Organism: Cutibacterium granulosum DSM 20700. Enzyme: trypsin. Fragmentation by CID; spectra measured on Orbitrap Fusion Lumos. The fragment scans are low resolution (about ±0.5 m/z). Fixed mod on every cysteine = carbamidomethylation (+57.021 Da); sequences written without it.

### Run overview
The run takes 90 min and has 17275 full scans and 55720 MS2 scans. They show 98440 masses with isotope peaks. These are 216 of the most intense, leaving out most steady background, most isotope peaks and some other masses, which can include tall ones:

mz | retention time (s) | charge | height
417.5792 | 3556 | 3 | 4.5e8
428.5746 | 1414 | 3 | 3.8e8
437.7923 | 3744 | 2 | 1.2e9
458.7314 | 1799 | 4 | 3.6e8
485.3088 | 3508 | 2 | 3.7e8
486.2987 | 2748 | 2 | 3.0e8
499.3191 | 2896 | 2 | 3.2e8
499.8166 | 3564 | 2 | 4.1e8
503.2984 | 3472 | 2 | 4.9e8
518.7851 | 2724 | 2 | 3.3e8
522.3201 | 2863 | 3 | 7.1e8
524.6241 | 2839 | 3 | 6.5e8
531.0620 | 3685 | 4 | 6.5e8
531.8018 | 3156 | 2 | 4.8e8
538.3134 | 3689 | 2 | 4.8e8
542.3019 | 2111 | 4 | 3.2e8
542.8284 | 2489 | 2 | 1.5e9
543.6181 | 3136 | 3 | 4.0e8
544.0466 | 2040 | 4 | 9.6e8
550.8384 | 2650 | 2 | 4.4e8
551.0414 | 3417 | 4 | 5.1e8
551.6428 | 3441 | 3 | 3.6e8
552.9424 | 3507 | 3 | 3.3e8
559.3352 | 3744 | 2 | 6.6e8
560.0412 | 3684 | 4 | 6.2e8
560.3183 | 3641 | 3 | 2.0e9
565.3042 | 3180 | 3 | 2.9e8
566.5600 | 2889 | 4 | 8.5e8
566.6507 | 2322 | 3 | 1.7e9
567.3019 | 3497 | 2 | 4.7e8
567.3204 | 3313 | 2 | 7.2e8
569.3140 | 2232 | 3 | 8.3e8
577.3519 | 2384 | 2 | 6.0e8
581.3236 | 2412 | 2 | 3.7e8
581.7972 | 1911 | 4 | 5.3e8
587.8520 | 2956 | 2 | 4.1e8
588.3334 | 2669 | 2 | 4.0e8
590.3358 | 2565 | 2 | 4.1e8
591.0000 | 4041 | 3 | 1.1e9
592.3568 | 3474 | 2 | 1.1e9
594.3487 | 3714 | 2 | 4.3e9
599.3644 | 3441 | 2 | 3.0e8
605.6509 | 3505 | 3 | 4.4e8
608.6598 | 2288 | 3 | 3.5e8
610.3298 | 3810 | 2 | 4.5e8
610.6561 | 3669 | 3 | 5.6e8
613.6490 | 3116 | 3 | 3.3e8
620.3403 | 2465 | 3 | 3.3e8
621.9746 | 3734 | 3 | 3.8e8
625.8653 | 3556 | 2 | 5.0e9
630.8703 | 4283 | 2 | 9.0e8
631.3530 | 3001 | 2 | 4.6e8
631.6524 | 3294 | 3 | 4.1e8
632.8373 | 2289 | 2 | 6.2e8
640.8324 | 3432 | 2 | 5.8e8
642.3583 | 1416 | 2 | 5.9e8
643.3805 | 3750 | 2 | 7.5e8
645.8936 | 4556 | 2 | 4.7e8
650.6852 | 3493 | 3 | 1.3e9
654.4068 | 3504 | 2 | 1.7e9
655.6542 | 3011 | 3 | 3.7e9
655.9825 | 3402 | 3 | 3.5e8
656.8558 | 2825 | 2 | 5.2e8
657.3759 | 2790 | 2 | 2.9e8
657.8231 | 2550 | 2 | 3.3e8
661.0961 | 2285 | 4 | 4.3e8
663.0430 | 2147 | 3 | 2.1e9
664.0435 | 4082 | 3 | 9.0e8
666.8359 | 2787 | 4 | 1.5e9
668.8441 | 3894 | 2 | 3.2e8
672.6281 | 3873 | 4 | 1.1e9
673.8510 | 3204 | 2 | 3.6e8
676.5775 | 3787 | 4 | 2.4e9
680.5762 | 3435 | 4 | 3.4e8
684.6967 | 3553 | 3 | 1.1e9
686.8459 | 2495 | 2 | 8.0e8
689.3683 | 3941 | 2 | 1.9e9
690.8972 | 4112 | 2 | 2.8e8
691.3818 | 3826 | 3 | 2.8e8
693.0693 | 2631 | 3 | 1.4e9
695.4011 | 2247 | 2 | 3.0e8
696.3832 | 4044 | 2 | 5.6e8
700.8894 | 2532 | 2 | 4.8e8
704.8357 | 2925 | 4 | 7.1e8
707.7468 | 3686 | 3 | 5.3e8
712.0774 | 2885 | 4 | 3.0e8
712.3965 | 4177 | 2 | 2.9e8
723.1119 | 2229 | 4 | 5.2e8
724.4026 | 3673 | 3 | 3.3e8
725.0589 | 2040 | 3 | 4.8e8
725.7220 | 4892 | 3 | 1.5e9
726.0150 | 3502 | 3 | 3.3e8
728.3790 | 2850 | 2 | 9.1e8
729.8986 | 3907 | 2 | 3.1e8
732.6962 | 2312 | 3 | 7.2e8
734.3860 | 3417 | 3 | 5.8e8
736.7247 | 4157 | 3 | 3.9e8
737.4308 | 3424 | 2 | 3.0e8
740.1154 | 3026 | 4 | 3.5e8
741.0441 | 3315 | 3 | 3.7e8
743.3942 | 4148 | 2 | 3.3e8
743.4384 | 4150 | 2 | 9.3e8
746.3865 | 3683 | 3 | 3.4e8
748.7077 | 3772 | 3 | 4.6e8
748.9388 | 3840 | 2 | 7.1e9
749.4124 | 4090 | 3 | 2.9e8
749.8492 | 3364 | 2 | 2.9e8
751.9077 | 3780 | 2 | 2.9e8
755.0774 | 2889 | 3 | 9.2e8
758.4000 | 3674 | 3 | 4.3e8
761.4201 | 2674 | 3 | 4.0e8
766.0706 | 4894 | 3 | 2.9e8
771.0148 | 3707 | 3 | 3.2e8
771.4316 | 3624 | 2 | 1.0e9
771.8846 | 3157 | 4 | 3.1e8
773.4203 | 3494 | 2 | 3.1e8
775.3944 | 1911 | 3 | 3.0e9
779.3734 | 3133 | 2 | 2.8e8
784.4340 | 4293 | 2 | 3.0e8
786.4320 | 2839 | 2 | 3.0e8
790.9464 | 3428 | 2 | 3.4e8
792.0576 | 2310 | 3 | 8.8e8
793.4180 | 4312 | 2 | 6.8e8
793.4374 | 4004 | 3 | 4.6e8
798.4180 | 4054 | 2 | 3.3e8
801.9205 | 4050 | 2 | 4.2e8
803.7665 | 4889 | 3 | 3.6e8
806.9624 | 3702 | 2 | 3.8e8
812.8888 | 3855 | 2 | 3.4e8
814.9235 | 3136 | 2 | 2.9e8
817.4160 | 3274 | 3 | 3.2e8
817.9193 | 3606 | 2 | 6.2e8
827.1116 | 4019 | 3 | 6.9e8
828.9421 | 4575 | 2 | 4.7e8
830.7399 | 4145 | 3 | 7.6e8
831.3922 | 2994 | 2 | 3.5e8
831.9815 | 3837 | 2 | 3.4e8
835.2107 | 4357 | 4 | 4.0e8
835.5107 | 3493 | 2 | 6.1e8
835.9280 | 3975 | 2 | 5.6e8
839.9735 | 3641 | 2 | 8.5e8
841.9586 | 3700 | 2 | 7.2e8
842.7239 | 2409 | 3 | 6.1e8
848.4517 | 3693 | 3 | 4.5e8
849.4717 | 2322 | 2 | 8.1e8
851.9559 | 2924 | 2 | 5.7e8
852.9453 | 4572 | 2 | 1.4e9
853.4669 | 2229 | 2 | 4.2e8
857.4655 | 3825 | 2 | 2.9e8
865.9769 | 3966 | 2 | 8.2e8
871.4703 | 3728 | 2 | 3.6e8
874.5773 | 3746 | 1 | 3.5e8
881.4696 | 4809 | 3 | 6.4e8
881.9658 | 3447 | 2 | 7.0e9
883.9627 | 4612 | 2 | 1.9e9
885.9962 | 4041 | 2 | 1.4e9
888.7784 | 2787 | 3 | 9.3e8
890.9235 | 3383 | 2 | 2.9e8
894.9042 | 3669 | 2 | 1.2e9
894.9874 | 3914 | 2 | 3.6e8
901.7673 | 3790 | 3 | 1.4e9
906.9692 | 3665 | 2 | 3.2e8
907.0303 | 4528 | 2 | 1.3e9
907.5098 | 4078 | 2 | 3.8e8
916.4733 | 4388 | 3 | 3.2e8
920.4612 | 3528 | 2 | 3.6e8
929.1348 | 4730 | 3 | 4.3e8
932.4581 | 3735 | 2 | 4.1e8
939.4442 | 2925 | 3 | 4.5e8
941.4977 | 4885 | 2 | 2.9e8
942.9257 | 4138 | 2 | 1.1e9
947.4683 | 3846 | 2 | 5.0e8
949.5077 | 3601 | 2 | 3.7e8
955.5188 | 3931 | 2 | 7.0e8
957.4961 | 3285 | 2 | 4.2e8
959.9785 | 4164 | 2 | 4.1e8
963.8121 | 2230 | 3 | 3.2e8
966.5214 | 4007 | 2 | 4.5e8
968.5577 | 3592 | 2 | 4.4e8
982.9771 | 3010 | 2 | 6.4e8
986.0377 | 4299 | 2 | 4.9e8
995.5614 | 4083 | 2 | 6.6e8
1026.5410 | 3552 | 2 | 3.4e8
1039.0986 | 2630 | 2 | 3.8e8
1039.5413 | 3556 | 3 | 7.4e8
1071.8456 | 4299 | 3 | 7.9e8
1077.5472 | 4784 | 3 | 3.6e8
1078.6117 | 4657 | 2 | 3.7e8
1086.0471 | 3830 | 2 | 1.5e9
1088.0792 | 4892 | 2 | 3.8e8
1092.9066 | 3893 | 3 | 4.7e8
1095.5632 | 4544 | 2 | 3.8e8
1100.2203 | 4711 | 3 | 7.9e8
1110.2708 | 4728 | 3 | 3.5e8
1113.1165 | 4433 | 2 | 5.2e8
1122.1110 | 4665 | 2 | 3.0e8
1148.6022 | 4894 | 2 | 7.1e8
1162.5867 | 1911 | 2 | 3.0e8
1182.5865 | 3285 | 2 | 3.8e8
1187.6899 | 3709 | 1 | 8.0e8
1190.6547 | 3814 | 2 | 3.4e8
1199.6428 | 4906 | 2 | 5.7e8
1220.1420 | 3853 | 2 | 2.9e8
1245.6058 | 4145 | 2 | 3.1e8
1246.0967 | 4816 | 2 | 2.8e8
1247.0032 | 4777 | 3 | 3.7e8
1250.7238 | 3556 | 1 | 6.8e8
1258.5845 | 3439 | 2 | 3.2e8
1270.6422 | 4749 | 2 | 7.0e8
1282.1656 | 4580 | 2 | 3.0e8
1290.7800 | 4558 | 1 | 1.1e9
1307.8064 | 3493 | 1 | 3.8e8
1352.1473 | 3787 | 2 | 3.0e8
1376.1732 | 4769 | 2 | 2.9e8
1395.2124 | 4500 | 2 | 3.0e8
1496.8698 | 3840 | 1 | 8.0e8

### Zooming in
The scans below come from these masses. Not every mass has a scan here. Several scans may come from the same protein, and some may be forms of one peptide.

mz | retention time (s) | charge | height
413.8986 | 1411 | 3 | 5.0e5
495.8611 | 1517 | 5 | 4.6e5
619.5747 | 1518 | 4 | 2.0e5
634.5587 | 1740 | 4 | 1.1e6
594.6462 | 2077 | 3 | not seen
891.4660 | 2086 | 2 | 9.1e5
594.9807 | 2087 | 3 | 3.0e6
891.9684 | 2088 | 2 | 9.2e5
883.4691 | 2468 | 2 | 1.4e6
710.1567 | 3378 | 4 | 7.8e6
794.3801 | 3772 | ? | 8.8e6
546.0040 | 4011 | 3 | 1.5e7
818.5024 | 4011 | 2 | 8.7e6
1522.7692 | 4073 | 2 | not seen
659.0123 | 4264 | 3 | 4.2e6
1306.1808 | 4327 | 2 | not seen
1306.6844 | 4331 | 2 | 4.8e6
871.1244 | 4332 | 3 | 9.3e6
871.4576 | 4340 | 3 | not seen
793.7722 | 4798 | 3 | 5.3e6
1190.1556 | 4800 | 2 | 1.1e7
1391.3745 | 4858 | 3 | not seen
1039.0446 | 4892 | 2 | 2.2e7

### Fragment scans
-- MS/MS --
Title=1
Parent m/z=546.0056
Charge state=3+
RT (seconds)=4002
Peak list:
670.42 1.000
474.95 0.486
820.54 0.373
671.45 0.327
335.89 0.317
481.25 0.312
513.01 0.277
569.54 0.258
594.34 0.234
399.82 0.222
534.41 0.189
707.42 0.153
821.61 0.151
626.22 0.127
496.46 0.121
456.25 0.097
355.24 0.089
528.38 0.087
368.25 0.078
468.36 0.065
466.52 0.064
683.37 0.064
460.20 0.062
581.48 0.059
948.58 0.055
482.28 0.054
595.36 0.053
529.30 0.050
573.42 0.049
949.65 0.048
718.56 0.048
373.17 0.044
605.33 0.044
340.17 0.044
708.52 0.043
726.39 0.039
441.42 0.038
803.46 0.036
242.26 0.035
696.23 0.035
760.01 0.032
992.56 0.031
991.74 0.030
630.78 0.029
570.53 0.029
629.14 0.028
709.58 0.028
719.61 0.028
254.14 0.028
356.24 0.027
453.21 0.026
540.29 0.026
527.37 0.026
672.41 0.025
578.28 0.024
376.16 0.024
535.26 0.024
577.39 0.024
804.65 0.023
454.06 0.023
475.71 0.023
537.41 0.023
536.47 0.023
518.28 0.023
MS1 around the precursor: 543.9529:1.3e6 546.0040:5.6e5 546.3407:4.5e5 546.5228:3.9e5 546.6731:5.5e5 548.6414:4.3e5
Fragment ions: y3 (460.20); y4 (573.42); y5 (670.42); y5^2+ (335.89); y6^2+ (399.82); y7^2+ (456.25); y8^2+ (513.01); y9^2+ (569.54); y10^2+ (626.22); y12^2+ (718.56); b3-H2O (254.14); b5-H2O (481.25); b6-H2O (594.34); b7-H2O (707.42); b8-H2O (820.54); b9-H2O^2+ (474.95); y5 13C (671.45); b7-H2O 13C (708.52); b8-H2O 13C (821.61)
Top candidate: EAANLLLLKPLVWR
Est. probability: 99%
From: Acyltransferase (H641_02738, U1FDD0)

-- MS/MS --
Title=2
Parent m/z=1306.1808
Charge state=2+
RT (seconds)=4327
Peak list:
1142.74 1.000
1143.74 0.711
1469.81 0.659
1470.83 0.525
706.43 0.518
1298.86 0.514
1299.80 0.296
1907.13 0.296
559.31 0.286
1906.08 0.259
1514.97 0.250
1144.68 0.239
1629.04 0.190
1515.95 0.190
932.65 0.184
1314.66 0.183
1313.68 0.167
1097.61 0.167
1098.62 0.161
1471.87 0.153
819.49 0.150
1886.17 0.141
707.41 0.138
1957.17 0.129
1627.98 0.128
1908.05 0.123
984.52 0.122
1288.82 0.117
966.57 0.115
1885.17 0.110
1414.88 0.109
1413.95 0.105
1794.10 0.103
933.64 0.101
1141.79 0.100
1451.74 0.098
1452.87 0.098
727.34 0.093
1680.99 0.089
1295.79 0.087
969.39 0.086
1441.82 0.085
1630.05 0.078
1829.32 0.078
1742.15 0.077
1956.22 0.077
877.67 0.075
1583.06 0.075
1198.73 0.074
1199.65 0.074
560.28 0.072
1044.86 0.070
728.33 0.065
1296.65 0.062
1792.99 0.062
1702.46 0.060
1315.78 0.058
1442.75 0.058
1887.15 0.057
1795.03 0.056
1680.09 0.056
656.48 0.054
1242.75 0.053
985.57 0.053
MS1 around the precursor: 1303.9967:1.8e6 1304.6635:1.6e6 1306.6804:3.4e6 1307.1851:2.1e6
Fragment ions: y5 (559.31); y6 (706.43); y7 (819.49); y8 (932.65); y10 (1142.74); y12 (1298.86); y13 (1413.95); y14 (1514.97); y15 (1627.98); y18 (1885.17); y19 (1956.22); b7 (656.48); b8 (727.34); b11 (984.52); b12 (1097.61); b13 (1198.73); b14 (1313.68); b16 (1469.81); b18 (1680.09); b19 (1792.99); b20 (1906.08); b11-H2O (966.57); b16-H2O (1451.74); a16 (1441.82); y5 13C (560.28); y6 13C (707.41); y8 13C (933.64); b11 13C (985.57); y10 13C (1143.74); y12 13C (1299.80); y13 13C (1414.88); b16-H2O 13C (1452.87); b16 13C (1470.83); y14 13C (1515.95); y18 13C (1886.17); b20 13C (1907.13)
Top candidate: GTTAHGMAGSLLTDGVPLLIFPEGTR
Est. probability: 90%
From: Acyltransferase (H641_02738, U1FDD0)

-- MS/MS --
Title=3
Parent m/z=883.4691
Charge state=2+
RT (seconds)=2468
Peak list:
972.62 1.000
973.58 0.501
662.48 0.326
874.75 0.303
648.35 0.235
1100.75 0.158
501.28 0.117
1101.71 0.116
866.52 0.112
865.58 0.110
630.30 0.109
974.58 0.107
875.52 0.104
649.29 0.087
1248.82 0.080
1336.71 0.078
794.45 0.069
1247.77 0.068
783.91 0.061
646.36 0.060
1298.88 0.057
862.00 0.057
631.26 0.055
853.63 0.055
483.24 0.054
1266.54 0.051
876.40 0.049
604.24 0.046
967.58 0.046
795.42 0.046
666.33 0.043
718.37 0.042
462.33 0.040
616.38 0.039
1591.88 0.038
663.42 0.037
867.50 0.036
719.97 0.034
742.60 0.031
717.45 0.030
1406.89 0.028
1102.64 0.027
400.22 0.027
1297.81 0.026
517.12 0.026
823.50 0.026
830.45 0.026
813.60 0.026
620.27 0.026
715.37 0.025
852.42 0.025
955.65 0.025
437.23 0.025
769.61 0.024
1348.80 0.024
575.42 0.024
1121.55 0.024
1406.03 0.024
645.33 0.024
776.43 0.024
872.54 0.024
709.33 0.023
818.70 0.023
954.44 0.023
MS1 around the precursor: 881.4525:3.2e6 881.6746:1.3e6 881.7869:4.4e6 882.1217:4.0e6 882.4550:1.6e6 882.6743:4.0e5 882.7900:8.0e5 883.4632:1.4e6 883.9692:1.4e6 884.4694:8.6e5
Fragment ions: y4 (462.33); y5 (575.42); y6 (646.36); y7 (717.45); y9 (875.52); y10 (972.62); y11 (1100.75); y12 (1247.77); y13 (1348.80); b7 (666.33); b8 (794.45); b17 (1591.88); y10-NH3 (955.65); b5-H2O (400.22); b6-H2O (501.28); b7-H2O (648.35); b8-H2O (776.43); precursor-H2O^2+ (874.75); b7-H2O 13C (649.29); b8 13C (795.42); y9 13C (876.40); y10 13C (973.58); y11 13C (1101.71)
Top candidate: TGAMGTFKPGTAALSISR
Est. probability: 99%
From: Acyltransferase (H641_02738, U1FDD0)

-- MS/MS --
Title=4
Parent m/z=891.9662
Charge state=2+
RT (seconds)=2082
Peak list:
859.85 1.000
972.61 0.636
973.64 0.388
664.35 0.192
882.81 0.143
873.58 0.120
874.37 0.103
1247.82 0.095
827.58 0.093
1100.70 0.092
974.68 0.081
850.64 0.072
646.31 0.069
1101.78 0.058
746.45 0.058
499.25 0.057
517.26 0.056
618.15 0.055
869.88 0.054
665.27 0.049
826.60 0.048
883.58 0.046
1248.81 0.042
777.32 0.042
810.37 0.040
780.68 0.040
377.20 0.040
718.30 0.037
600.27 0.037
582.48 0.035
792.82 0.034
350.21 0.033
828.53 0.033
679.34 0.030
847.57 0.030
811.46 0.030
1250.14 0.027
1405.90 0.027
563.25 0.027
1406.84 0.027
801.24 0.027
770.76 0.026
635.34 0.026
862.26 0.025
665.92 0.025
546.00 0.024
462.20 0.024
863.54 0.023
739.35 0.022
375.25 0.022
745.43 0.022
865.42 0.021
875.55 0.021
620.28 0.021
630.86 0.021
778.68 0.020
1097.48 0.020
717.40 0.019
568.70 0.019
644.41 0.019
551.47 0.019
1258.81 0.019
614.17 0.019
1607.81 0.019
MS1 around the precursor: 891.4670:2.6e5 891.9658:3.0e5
Fragment ions: y3 (375.25); y4 (462.20); y6 (646.31); y7 (717.40); y10 (972.61); y11 (1100.70); y12 (1247.82); y14 (1405.90); b4 (377.20); b8 (810.37); b17 (1607.81); b6-H2O (517.26); b7-H2O (664.35); precursor-H2O^2+ (882.81); b7-H2O 13C (665.27); y10 13C (973.64); y11 13C (1101.78); y12 13C (1248.81); y14 13C (1406.84)
Top candidate: TGAM[+15.9949]GTFKPGTAALSISR isolated at M+1
Est. probability: 99%
From: Acyltransferase (H641_02738, U1FDD0)

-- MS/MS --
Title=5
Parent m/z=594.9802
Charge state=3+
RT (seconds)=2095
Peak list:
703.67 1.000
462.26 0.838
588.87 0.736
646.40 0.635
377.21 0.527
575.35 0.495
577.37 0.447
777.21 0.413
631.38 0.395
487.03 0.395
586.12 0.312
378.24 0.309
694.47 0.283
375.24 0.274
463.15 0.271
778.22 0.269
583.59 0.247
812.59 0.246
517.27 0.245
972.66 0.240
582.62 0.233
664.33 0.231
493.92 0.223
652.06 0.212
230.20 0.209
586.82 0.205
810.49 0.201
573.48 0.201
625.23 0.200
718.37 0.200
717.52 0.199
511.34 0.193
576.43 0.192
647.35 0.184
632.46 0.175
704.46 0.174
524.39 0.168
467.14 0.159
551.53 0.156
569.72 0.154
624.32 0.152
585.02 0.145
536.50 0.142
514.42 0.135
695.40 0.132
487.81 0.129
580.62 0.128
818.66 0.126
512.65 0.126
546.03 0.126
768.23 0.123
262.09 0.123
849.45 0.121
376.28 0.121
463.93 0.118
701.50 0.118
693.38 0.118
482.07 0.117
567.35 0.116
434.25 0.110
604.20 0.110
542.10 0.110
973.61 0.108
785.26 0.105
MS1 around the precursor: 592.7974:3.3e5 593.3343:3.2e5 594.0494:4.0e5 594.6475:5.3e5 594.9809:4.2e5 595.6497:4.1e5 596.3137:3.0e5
Fragment ions: y2 (262.09); y3 (375.24); y4 (462.26); y5 (575.35); y6 (646.40); y7 (717.52); y10^2+ (487.03); y12^2+ (624.32); y14^2+ (703.67); y15^2+ (777.21); y16^2+ (812.59); b3 (230.20); b4 (377.21); b5 (434.25); b8 (810.49); b6-H2O (517.27); b7-H2O (664.33); b11-H2O^2+ (524.39); precursor-H2O^3+ (588.87); y4 13C (463.15); y5 13C (576.43); y6 13C (647.35)
Top candidate: TGAM[+15.9949]GTFKPGTAALSISR isolated at M+1
Est. probability: 99%
From: Acyltransferase (H641_02738, U1FDD0)

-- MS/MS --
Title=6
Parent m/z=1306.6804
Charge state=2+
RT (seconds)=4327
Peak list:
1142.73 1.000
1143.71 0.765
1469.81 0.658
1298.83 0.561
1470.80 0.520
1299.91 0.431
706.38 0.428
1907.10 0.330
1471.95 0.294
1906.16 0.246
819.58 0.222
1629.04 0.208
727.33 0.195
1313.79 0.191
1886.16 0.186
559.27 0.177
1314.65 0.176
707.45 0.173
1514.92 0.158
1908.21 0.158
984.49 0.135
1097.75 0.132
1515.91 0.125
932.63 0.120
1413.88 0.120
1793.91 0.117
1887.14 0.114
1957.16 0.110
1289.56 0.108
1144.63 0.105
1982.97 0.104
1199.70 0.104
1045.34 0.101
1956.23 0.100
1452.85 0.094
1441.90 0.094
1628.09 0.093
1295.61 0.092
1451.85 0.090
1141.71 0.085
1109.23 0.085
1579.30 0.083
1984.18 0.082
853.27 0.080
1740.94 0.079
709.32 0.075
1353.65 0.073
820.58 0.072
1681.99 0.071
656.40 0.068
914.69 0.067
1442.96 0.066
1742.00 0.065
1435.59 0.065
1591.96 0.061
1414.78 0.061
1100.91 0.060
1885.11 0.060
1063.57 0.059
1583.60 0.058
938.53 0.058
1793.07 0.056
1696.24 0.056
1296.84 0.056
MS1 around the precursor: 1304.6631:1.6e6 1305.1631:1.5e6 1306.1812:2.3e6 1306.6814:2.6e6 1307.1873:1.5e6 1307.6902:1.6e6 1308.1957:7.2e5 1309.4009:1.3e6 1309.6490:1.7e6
Fragment ions: y5 (559.27); y6 (706.38); y7 (819.58); y8 (932.63); y10 (1142.73); y12 (1298.83); y13 (1413.88); y14 (1514.92); y15 (1628.09); y16 (1740.94); y18 (1885.11); y19 (1956.23); b7 (656.40); b8 (727.33); b11 (984.49); b12 (1097.75); b14 (1313.79); b16 (1469.81); b19 (1793.07); b20 (1906.16); y21-H2O^2+ (1063.57); b8-H2O (709.32); b10-H2O (853.27); b14-H2O (1295.61); b15-NH3 (1353.65); b16-H2O (1451.85); a16 (1441.90); y6 13C (707.45); y7 13C (820.58); y10 13C (1143.71); y12 13C (1299.91); b14 13C (1314.65); y13 13C (1414.78); b16 13C (1470.80); y14 13C (1515.91); y16 13C (1742.00); b20 13C (1907.10); y19 13C (1957.16)
Top candidate: GTTAHGMAGSLLTDGVPLLIFPEGTR isolated at M+1
Est. probability: 99%
From: Acyltransferase (H641_02738, U1FDD0)

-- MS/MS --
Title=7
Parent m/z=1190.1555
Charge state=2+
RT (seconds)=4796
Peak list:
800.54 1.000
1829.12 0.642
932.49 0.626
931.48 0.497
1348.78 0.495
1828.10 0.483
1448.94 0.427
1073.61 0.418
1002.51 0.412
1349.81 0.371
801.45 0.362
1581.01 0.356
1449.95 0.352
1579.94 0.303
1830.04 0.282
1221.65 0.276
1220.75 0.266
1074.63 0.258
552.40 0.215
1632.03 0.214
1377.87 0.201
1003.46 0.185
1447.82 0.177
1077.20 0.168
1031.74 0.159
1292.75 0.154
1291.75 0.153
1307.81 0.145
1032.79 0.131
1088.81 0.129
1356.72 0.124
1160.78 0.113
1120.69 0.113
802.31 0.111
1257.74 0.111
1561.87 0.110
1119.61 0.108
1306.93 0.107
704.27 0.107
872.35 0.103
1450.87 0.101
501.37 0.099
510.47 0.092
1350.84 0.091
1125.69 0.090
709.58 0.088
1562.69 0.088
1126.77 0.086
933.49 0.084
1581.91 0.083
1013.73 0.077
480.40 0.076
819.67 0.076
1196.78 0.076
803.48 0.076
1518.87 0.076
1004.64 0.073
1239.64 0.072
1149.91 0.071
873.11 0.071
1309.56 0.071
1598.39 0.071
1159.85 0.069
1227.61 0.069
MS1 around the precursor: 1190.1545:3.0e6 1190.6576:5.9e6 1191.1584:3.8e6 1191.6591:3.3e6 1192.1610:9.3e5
Fragment ions: y5 (501.37); y8 (800.54); y9 (931.48); y10 (1002.51); y11 (1073.61); y12 (1220.75); y13 (1291.75); y14 (1348.78); y15 (1447.82); y17 (1632.03); y19 (1828.10); y23^2+ (1125.69); b5 (552.40); b8 (819.67); b9 (932.49); b10 (1031.74); b11 (1088.81); b12 (1159.85); b13 (1306.93); b14 (1377.87); b15 (1448.94); b16 (1579.94); b10-H2O (1013.73); b16-H2O (1561.87); y8 13C (801.45); b9 13C (933.49); y10 13C (1003.46); b10 13C (1032.79); y11 13C (1074.63); y13 13C (1292.75); y14 13C (1349.81); b15 13C (1449.95); b16-H2O 13C (1562.69); b16 13C (1581.01); y19 13C (1829.12)
Top candidate: EVPIIPVAIVGAFAAMPSDSGLPK
Est. probability: 99%
From: Acyltransferase (H641_02738, U1FDD0)

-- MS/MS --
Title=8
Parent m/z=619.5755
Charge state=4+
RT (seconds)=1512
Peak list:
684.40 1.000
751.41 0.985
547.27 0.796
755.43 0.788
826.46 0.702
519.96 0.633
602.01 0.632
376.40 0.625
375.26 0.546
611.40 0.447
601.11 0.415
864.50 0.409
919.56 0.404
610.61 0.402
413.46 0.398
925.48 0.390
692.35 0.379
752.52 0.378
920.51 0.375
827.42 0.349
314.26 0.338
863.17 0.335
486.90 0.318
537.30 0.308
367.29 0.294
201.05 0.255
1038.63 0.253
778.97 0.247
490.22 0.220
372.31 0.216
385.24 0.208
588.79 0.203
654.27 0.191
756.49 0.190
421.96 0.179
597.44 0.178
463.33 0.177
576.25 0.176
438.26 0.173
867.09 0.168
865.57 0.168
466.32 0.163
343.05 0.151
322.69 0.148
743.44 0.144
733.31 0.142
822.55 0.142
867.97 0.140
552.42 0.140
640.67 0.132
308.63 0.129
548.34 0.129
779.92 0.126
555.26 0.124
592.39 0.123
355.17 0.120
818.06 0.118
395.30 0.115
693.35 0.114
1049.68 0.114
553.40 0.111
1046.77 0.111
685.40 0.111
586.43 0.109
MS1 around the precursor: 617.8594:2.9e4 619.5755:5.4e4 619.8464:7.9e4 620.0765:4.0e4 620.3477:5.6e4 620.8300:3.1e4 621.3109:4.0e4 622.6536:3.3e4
Fragment ions: y3 (355.17); y5 (597.44); y6 (654.27); y7 (751.41); y7^2+ (376.40); y8 (822.55); y9 (919.56); y16^2+ (867.09); y17^3+ (611.40); b6^2+ (322.69); b7 (743.44); b7^2+ (372.31); b8^2+ (421.96); b14^2+ (778.97); b14^3+ (519.96); b16^2+ (863.17); y7-H2O (733.31); b5-NH3 (490.22); y7 13C (752.52)
Top candidate: GRPPVHVVYGHPMEPAPGEIAHK
Est. probability: 90%
From: Acyltransferase (H641_02738, U1FDD0)

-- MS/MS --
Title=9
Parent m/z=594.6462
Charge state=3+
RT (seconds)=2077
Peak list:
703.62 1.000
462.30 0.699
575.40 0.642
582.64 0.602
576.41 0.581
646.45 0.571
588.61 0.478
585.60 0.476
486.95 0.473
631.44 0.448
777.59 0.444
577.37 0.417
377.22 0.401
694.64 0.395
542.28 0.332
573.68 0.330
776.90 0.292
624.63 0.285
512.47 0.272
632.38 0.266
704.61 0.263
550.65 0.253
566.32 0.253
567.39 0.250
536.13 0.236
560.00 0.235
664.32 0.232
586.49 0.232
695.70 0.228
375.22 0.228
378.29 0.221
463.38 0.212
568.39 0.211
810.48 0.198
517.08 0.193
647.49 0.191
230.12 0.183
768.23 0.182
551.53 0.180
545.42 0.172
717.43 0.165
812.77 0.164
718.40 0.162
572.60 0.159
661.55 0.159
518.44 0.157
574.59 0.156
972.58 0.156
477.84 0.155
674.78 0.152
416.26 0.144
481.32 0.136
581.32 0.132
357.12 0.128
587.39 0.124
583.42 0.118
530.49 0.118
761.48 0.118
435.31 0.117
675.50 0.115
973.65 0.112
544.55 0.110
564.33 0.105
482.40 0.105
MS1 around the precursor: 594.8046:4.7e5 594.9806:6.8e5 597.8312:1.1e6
Relative to scan 3, the neutral mass is about 15.99 Da heavier. Shared peaks include scan 3's y4, y5, y6, y7 and y10. Moved by the same mass: that scan's b8 to 810.48.
Fragment ions: y3 (375.22); y4 (462.30); y5 (575.40); y6 (646.45); y7 (717.43); y10 (972.58); y10^2+ (486.95); y12^2+ (624.63); y13^2+ (674.78); y14^2+ (703.62); y15^2+ (776.90); y16^2+ (812.77); y16^3+ (542.28); b3 (230.12); b4 (377.22); b8 (810.48); b5-H2O (416.26); b7-H2O (664.32); b12-H2O^2+ (560.00); precursor-H2O^3+ (588.61); y4 13C (463.38); y6 13C (647.49); y10 13C (973.65)
Top candidate: TGAM[+15.9949]GTFKPGTAALSISR
Est. probability: 99%
From: Acyltransferase (H641_02738, U1FDD0)

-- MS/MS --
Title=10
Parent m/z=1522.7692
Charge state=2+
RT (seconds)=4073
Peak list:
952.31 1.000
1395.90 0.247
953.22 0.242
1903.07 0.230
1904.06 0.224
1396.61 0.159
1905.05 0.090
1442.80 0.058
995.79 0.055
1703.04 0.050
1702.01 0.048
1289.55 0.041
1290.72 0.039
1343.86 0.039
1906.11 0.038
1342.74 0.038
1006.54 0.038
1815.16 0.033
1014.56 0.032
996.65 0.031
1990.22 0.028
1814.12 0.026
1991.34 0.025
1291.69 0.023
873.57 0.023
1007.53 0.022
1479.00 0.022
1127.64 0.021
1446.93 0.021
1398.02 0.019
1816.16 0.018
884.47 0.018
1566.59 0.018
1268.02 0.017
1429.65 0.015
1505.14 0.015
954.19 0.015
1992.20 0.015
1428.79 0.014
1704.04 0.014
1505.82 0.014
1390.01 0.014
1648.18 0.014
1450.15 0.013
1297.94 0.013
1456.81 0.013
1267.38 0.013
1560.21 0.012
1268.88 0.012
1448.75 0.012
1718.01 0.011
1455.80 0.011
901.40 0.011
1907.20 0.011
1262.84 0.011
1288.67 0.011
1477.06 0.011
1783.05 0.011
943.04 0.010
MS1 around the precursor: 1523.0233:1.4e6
Fragment ions: nothing assigned
Top candidate: unidentified

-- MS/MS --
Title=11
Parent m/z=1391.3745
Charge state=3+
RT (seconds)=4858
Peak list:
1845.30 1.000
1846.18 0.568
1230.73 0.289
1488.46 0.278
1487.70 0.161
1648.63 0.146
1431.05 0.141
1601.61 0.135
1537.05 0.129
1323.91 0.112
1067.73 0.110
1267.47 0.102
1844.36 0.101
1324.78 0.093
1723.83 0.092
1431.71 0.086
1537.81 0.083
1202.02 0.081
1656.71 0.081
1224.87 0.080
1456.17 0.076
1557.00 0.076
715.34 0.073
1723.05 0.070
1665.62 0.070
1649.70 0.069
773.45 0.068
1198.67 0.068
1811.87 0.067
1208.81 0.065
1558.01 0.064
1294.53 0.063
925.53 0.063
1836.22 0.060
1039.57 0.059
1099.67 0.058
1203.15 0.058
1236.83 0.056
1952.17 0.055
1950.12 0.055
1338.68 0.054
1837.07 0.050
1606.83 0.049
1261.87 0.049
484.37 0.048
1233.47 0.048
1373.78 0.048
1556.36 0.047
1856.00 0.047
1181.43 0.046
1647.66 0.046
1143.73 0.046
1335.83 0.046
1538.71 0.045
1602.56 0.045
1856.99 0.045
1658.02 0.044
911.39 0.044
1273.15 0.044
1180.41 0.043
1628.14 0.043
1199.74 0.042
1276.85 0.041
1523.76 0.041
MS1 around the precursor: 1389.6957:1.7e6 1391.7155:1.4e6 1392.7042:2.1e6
Fragment ions: nothing assigned
Top candidate: none found

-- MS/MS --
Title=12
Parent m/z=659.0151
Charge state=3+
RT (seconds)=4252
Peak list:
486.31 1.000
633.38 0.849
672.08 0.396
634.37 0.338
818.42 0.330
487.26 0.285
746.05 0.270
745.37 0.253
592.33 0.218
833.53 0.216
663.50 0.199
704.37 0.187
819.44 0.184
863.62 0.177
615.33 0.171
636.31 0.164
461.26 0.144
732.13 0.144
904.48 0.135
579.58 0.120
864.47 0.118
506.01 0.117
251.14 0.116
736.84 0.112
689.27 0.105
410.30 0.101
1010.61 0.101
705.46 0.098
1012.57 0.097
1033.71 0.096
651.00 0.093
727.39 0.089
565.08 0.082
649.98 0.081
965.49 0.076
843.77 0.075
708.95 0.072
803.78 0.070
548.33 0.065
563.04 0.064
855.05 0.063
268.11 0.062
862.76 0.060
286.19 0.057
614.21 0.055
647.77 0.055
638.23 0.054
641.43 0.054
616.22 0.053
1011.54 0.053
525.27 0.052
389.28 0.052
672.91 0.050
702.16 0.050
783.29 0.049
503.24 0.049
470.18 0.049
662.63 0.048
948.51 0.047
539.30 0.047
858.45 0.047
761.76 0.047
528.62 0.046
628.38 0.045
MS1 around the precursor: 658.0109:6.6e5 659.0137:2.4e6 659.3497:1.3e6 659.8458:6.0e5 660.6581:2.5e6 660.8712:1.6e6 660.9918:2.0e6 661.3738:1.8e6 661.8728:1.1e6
Fragment ions: y3 (389.28); y4 (486.31); y6 (704.37); y7 (818.42); y8 (965.49); b2 (251.14); b9 (1010.61); b9^2+ (506.01); b10^2+ (579.58); b11^2+ (636.31); b13^2+ (745.37); y8-NH3 (948.51); b6-H2O or y5-H2O (615.33); y5 or b6 (633.38); y11^2+ or b12^2+ (672.08); y4 13C (487.26); y6 13C (705.46); y7 13C (819.44); b9 13C (1011.54)
Top candidate: LHAITPVMFFNAFPVDR
Est. probability: 99%
From: Acyltransferase (H641_02738, U1FDD0)

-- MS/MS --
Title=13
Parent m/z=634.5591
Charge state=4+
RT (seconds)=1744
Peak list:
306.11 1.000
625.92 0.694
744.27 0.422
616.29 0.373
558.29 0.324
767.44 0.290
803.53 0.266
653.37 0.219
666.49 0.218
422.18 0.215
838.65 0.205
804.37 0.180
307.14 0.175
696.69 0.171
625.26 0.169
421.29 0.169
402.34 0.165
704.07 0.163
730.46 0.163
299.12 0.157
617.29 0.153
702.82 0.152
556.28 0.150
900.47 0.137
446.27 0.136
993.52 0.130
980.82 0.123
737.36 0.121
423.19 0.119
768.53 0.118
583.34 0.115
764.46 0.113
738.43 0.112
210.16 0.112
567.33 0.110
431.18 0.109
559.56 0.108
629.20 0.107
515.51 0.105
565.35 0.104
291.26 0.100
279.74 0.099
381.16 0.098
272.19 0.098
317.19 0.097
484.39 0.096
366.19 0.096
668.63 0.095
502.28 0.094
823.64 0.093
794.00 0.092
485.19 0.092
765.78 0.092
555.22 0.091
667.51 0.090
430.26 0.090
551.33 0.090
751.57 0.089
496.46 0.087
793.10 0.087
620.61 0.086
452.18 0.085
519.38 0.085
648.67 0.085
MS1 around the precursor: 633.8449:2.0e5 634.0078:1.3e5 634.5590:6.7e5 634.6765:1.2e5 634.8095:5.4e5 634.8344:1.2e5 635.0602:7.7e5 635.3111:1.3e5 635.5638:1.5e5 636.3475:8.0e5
Fragment ions: y2 (306.11); y3 (421.29); y4 (558.29); y4^2+ (279.74); y6 (730.46); y12^2+ (704.07); b4 (317.19); b5 (430.26); b6 (567.33); b7 (666.49); b12^2+ (565.35); b13^2+ (616.29); b22^3+ (744.27); a5 (402.34); b7 13C (667.51)
Top candidate: ASSAIHVAPTGHTTTIEMTAHDMR
Est. probability: 99%
From: Copper-containing nitrite reductase (L860_05865, A0A9X5LUN1)

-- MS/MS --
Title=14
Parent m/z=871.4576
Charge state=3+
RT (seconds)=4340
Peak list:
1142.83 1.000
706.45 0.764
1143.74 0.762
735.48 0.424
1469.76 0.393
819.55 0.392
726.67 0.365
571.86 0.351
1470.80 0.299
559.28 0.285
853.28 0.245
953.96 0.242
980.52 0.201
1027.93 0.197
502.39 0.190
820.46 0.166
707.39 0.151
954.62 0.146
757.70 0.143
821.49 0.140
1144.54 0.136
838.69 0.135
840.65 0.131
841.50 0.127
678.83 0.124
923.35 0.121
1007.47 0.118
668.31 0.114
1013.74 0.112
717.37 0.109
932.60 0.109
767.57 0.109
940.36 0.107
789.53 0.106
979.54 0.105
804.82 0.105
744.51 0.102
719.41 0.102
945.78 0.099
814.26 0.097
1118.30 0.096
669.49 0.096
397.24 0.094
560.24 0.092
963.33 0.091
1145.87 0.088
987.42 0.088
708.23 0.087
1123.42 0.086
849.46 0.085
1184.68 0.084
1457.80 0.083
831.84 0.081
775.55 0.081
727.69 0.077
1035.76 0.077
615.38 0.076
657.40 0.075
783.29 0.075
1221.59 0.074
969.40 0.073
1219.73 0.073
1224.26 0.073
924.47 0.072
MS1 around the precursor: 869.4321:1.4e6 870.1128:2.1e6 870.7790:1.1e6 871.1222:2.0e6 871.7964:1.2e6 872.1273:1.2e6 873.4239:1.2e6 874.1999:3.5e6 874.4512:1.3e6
Fragment ions: y5 (559.28); y6 (706.45); y7 (819.55); y8 (932.60); y10 (1142.83); y10^2+ (571.86); b14^2+ (657.40); b16 (1469.76); b16^2+ (735.48); b18^2+ (840.65); b16-H2O^2+ (726.67); y5 13C (560.24); y7 13C (820.46); y10 13C (1143.74); b16 13C (1470.80)
Top candidate: GTTAHGMAGSLLTDGVPLLIFPEGTR isolated at M+1
Est. probability: 90%
From: Acyltransferase (H641_02738, U1FDD0)

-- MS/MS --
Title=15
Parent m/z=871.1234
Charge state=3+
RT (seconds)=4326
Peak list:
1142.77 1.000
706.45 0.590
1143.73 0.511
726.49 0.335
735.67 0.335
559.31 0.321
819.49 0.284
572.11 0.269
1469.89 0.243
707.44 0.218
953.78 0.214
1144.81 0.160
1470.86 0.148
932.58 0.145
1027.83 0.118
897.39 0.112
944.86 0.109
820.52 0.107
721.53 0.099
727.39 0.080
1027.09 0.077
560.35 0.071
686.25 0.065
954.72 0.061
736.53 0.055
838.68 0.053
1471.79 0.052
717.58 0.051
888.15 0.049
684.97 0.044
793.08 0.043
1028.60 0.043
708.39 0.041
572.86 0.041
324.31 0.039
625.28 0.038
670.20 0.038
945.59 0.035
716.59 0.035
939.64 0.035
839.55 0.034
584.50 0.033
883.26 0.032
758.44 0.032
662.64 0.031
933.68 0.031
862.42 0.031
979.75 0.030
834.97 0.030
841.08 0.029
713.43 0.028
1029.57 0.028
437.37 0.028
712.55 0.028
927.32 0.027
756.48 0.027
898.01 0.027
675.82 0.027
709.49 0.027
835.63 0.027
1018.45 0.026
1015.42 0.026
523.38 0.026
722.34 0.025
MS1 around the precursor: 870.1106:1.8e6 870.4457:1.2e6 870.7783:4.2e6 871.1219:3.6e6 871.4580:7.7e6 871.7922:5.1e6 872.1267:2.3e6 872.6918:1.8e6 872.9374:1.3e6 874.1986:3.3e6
The same neutral mass as scan 2, at another charge and at about the same time. Shared peaks include that scan's b16, y5, y6, y7, y8 and y10.
Fragment ions: y5 (559.31); y6 (706.45); y7 (819.49); y8 (932.58); y9^2+ (523.38); y10 (1142.77); y10^2+ (572.11); b16 (1469.89); b16^2+ (735.67); b19^2+ (897.39); b20^2+ (953.78); b21^2+ (1027.09); b16-H2O^2+ (726.49); b20-H2O^2+ (944.86); y5 13C (560.35); y7 13C (820.52); y8 13C (933.68); y10 13C (1143.73); b16 13C (1470.86)
Top candidate: GTTAHGMAGSLLTDGVPLLIFPEGTR
Est. probability: 90%
From: Acyltransferase (H641_02738, U1FDD0)

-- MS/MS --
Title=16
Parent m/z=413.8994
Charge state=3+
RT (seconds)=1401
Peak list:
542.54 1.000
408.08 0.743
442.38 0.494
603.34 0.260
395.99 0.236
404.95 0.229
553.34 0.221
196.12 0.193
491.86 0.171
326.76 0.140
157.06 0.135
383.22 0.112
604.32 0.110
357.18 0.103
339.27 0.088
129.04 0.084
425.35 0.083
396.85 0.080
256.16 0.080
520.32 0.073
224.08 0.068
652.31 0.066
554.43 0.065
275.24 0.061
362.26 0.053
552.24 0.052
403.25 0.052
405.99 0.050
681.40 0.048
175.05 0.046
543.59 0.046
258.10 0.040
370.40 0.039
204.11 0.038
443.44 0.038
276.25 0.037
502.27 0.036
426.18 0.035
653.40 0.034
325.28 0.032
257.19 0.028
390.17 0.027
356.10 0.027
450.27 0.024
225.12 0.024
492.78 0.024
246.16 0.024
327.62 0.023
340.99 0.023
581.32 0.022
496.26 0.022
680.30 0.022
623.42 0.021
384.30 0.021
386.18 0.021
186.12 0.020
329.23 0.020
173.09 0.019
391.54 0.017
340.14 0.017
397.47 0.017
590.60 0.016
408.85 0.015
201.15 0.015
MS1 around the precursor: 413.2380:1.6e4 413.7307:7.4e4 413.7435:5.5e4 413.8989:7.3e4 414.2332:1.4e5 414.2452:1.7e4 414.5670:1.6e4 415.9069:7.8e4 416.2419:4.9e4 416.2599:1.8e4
Fragment ions: y1 (175.05); y8^2+ (442.38); y9^2+ (491.86); y10^2+ (542.54); b2 (258.10); b3 (357.18); y1-H2O (157.06); b3-H2O (339.27); a1 (129.04)
Top candidate: RTVDLTQPPGR
Est. probability: 90%
From: Copper-containing nitrite reductase (L860_05865, A0A9X5LUN1)

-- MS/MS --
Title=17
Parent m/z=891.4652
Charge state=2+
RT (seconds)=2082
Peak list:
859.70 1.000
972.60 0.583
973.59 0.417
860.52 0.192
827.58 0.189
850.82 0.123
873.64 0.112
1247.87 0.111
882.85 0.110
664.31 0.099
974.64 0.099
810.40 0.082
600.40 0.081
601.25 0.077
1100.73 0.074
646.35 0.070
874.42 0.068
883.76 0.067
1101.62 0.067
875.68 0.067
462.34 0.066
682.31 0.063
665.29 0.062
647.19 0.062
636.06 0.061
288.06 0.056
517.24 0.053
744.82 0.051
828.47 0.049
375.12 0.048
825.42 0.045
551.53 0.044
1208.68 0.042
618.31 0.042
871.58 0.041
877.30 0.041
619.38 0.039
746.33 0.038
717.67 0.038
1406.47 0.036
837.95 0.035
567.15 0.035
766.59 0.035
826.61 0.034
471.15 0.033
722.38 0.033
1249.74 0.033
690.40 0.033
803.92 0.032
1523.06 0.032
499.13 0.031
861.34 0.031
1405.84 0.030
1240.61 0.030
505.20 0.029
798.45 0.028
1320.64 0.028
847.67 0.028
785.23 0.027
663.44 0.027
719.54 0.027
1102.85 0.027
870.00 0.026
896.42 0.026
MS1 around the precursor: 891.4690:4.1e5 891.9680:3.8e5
Same neutral mass as scan 9, in a different charge state and at about the same time. Shared peaks include scan 9's b8, y4, y6 and y10.
Fragment ions: y4 (462.34); y6 (646.35); y9 (875.68); y10 (972.60); y11 (1100.73); y12 (1247.87); y14 (1405.84); b7 (682.31); b8 (810.40); b14 (1320.64); b6-H2O (517.24); b7-H2O (664.31); precursor-H2O^2+ (882.85); y10 13C (973.59)
Top candidate: TGAM[+15.9949]GTFKPGTAALSISR
Est. probability: 99%
From: Acyltransferase (H641_02738, U1FDD0)

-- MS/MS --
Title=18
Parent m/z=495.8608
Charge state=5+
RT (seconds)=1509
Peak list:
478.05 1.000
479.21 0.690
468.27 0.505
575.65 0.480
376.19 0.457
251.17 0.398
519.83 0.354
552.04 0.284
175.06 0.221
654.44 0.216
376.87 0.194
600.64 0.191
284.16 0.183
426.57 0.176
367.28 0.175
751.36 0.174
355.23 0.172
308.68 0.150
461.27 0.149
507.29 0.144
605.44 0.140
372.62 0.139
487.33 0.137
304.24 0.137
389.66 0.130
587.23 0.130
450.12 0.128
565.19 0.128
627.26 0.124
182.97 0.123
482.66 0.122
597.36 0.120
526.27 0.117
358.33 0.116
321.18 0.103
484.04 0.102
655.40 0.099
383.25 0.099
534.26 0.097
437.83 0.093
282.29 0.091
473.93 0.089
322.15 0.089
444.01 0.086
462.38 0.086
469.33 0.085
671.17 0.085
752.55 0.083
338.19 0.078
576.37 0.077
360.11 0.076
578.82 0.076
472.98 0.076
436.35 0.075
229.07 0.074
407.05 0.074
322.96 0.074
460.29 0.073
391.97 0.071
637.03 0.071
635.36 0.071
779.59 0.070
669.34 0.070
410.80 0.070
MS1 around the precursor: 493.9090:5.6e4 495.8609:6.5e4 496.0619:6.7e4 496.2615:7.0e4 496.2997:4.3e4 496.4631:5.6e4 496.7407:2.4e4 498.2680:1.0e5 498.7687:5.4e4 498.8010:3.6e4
Same neutral mass as scan 8, in a different charge state and at about the same time. The peaks in common include that scan's b14^3+, y3, y5, y6, y7 and y7^2+.
Fragment ions: y2 (284.16); y3 (355.23); y4 (468.27); y5 (597.36); y6 (654.44); y7 (751.36); y7^2+ (376.19); y9^2+ (460.29); b5 (507.29); b14^3+ (519.83); b16^3+ (575.65); y3-NH3 (338.19); y4 13C (469.33); y6 13C (655.40); y7 13C (752.55)
Top candidate: GRPPVHVVYGHPMEPAPGEIAHK
Est. probability: 99%
From: Acyltransferase (H641_02738, U1FDD0)

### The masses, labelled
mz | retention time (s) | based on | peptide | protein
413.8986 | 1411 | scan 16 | RTVDLTQPPGR | Copper-containing nitrite reductase (A0A9X5LUN1)
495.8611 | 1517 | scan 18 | GRPPVHVVYGHPMEPAPGEIAHK | Acyltransferase (U1FDD0)
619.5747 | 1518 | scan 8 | GRPPVHVVYGHPMEPAPGEIAHK | Acyltransferase (U1FDD0)
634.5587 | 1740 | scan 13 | ASSAIHVAPTGHTTTIEMTAHDMR | Copper-containing nitrite reductase (A0A9X5LUN1)
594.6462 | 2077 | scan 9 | TGAM[+15.9949]GTFKPGTAALSISR | Acyltransferase (U1FDD0)
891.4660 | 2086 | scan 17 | TGAM[+15.9949]GTFKPGTAALSISR | Acyltransferase (U1FDD0)
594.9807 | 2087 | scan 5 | TGAM[+15.9949]GTFKPGTAALSISR isolated at M+1 | Acyltransferase (U1FDD0)
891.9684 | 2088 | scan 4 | TGAM[+15.9949]GTFKPGTAALSISR isolated at M+1 | Acyltransferase (U1FDD0)
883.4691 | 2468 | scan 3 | TGAMGTFKPGTAALSISR | Acyltransferase (U1FDD0)
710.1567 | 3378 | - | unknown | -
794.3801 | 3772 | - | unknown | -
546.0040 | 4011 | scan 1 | EAANLLLLKPLVWR | Acyltransferase (U1FDD0)
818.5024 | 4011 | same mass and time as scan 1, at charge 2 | EAANLLLLKPLVWR | Acyltransferase (U1FDD0)
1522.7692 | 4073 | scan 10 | unknown | -
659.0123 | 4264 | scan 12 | LHAITPVMFFNAFPVDR | Acyltransferase (U1FDD0)
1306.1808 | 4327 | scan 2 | GTTAHGMAGSLLTDGVPLLIFPEGTR | Acyltransferase (U1FDD0)
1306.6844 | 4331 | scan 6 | GTTAHGMAGSLLTDGVPLLIFPEGTR isolated at M+1 | Acyltransferase (U1FDD0)
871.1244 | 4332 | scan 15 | GTTAHGMAGSLLTDGVPLLIFPEGTR | Acyltransferase (U1FDD0)
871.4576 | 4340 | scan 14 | GTTAHGMAGSLLTDGVPLLIFPEGTR isolated at M+1 | Acyltransferase (U1FDD0)
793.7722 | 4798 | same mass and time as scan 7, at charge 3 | EVPIIPVAIVGAFAAMPSDSGLPK | Acyltransferase (U1FDD0)
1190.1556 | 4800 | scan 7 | EVPIIPVAIVGAFAAMPSDSGLPK | Acyltransferase (U1FDD0)
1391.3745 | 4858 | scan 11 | unknown | -
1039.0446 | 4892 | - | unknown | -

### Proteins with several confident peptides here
- Scans 1, 2, 3, 4, 5, 6, 7, 8, 9, 12, 14, 15, 17 and 18: 6 peptides of Acyltransferase (H641_02738, U1FDD0). These scans cover residues 22-35, 95-111, 122-147 and 150-214 of its 263 residues.
- Scans 13 and 16: 2 peptides of Copper-containing nitrite reductase (L860_05865, A0A9X5LUN1). These scans cover residues 453-476 and 573-583 of its 865 residues.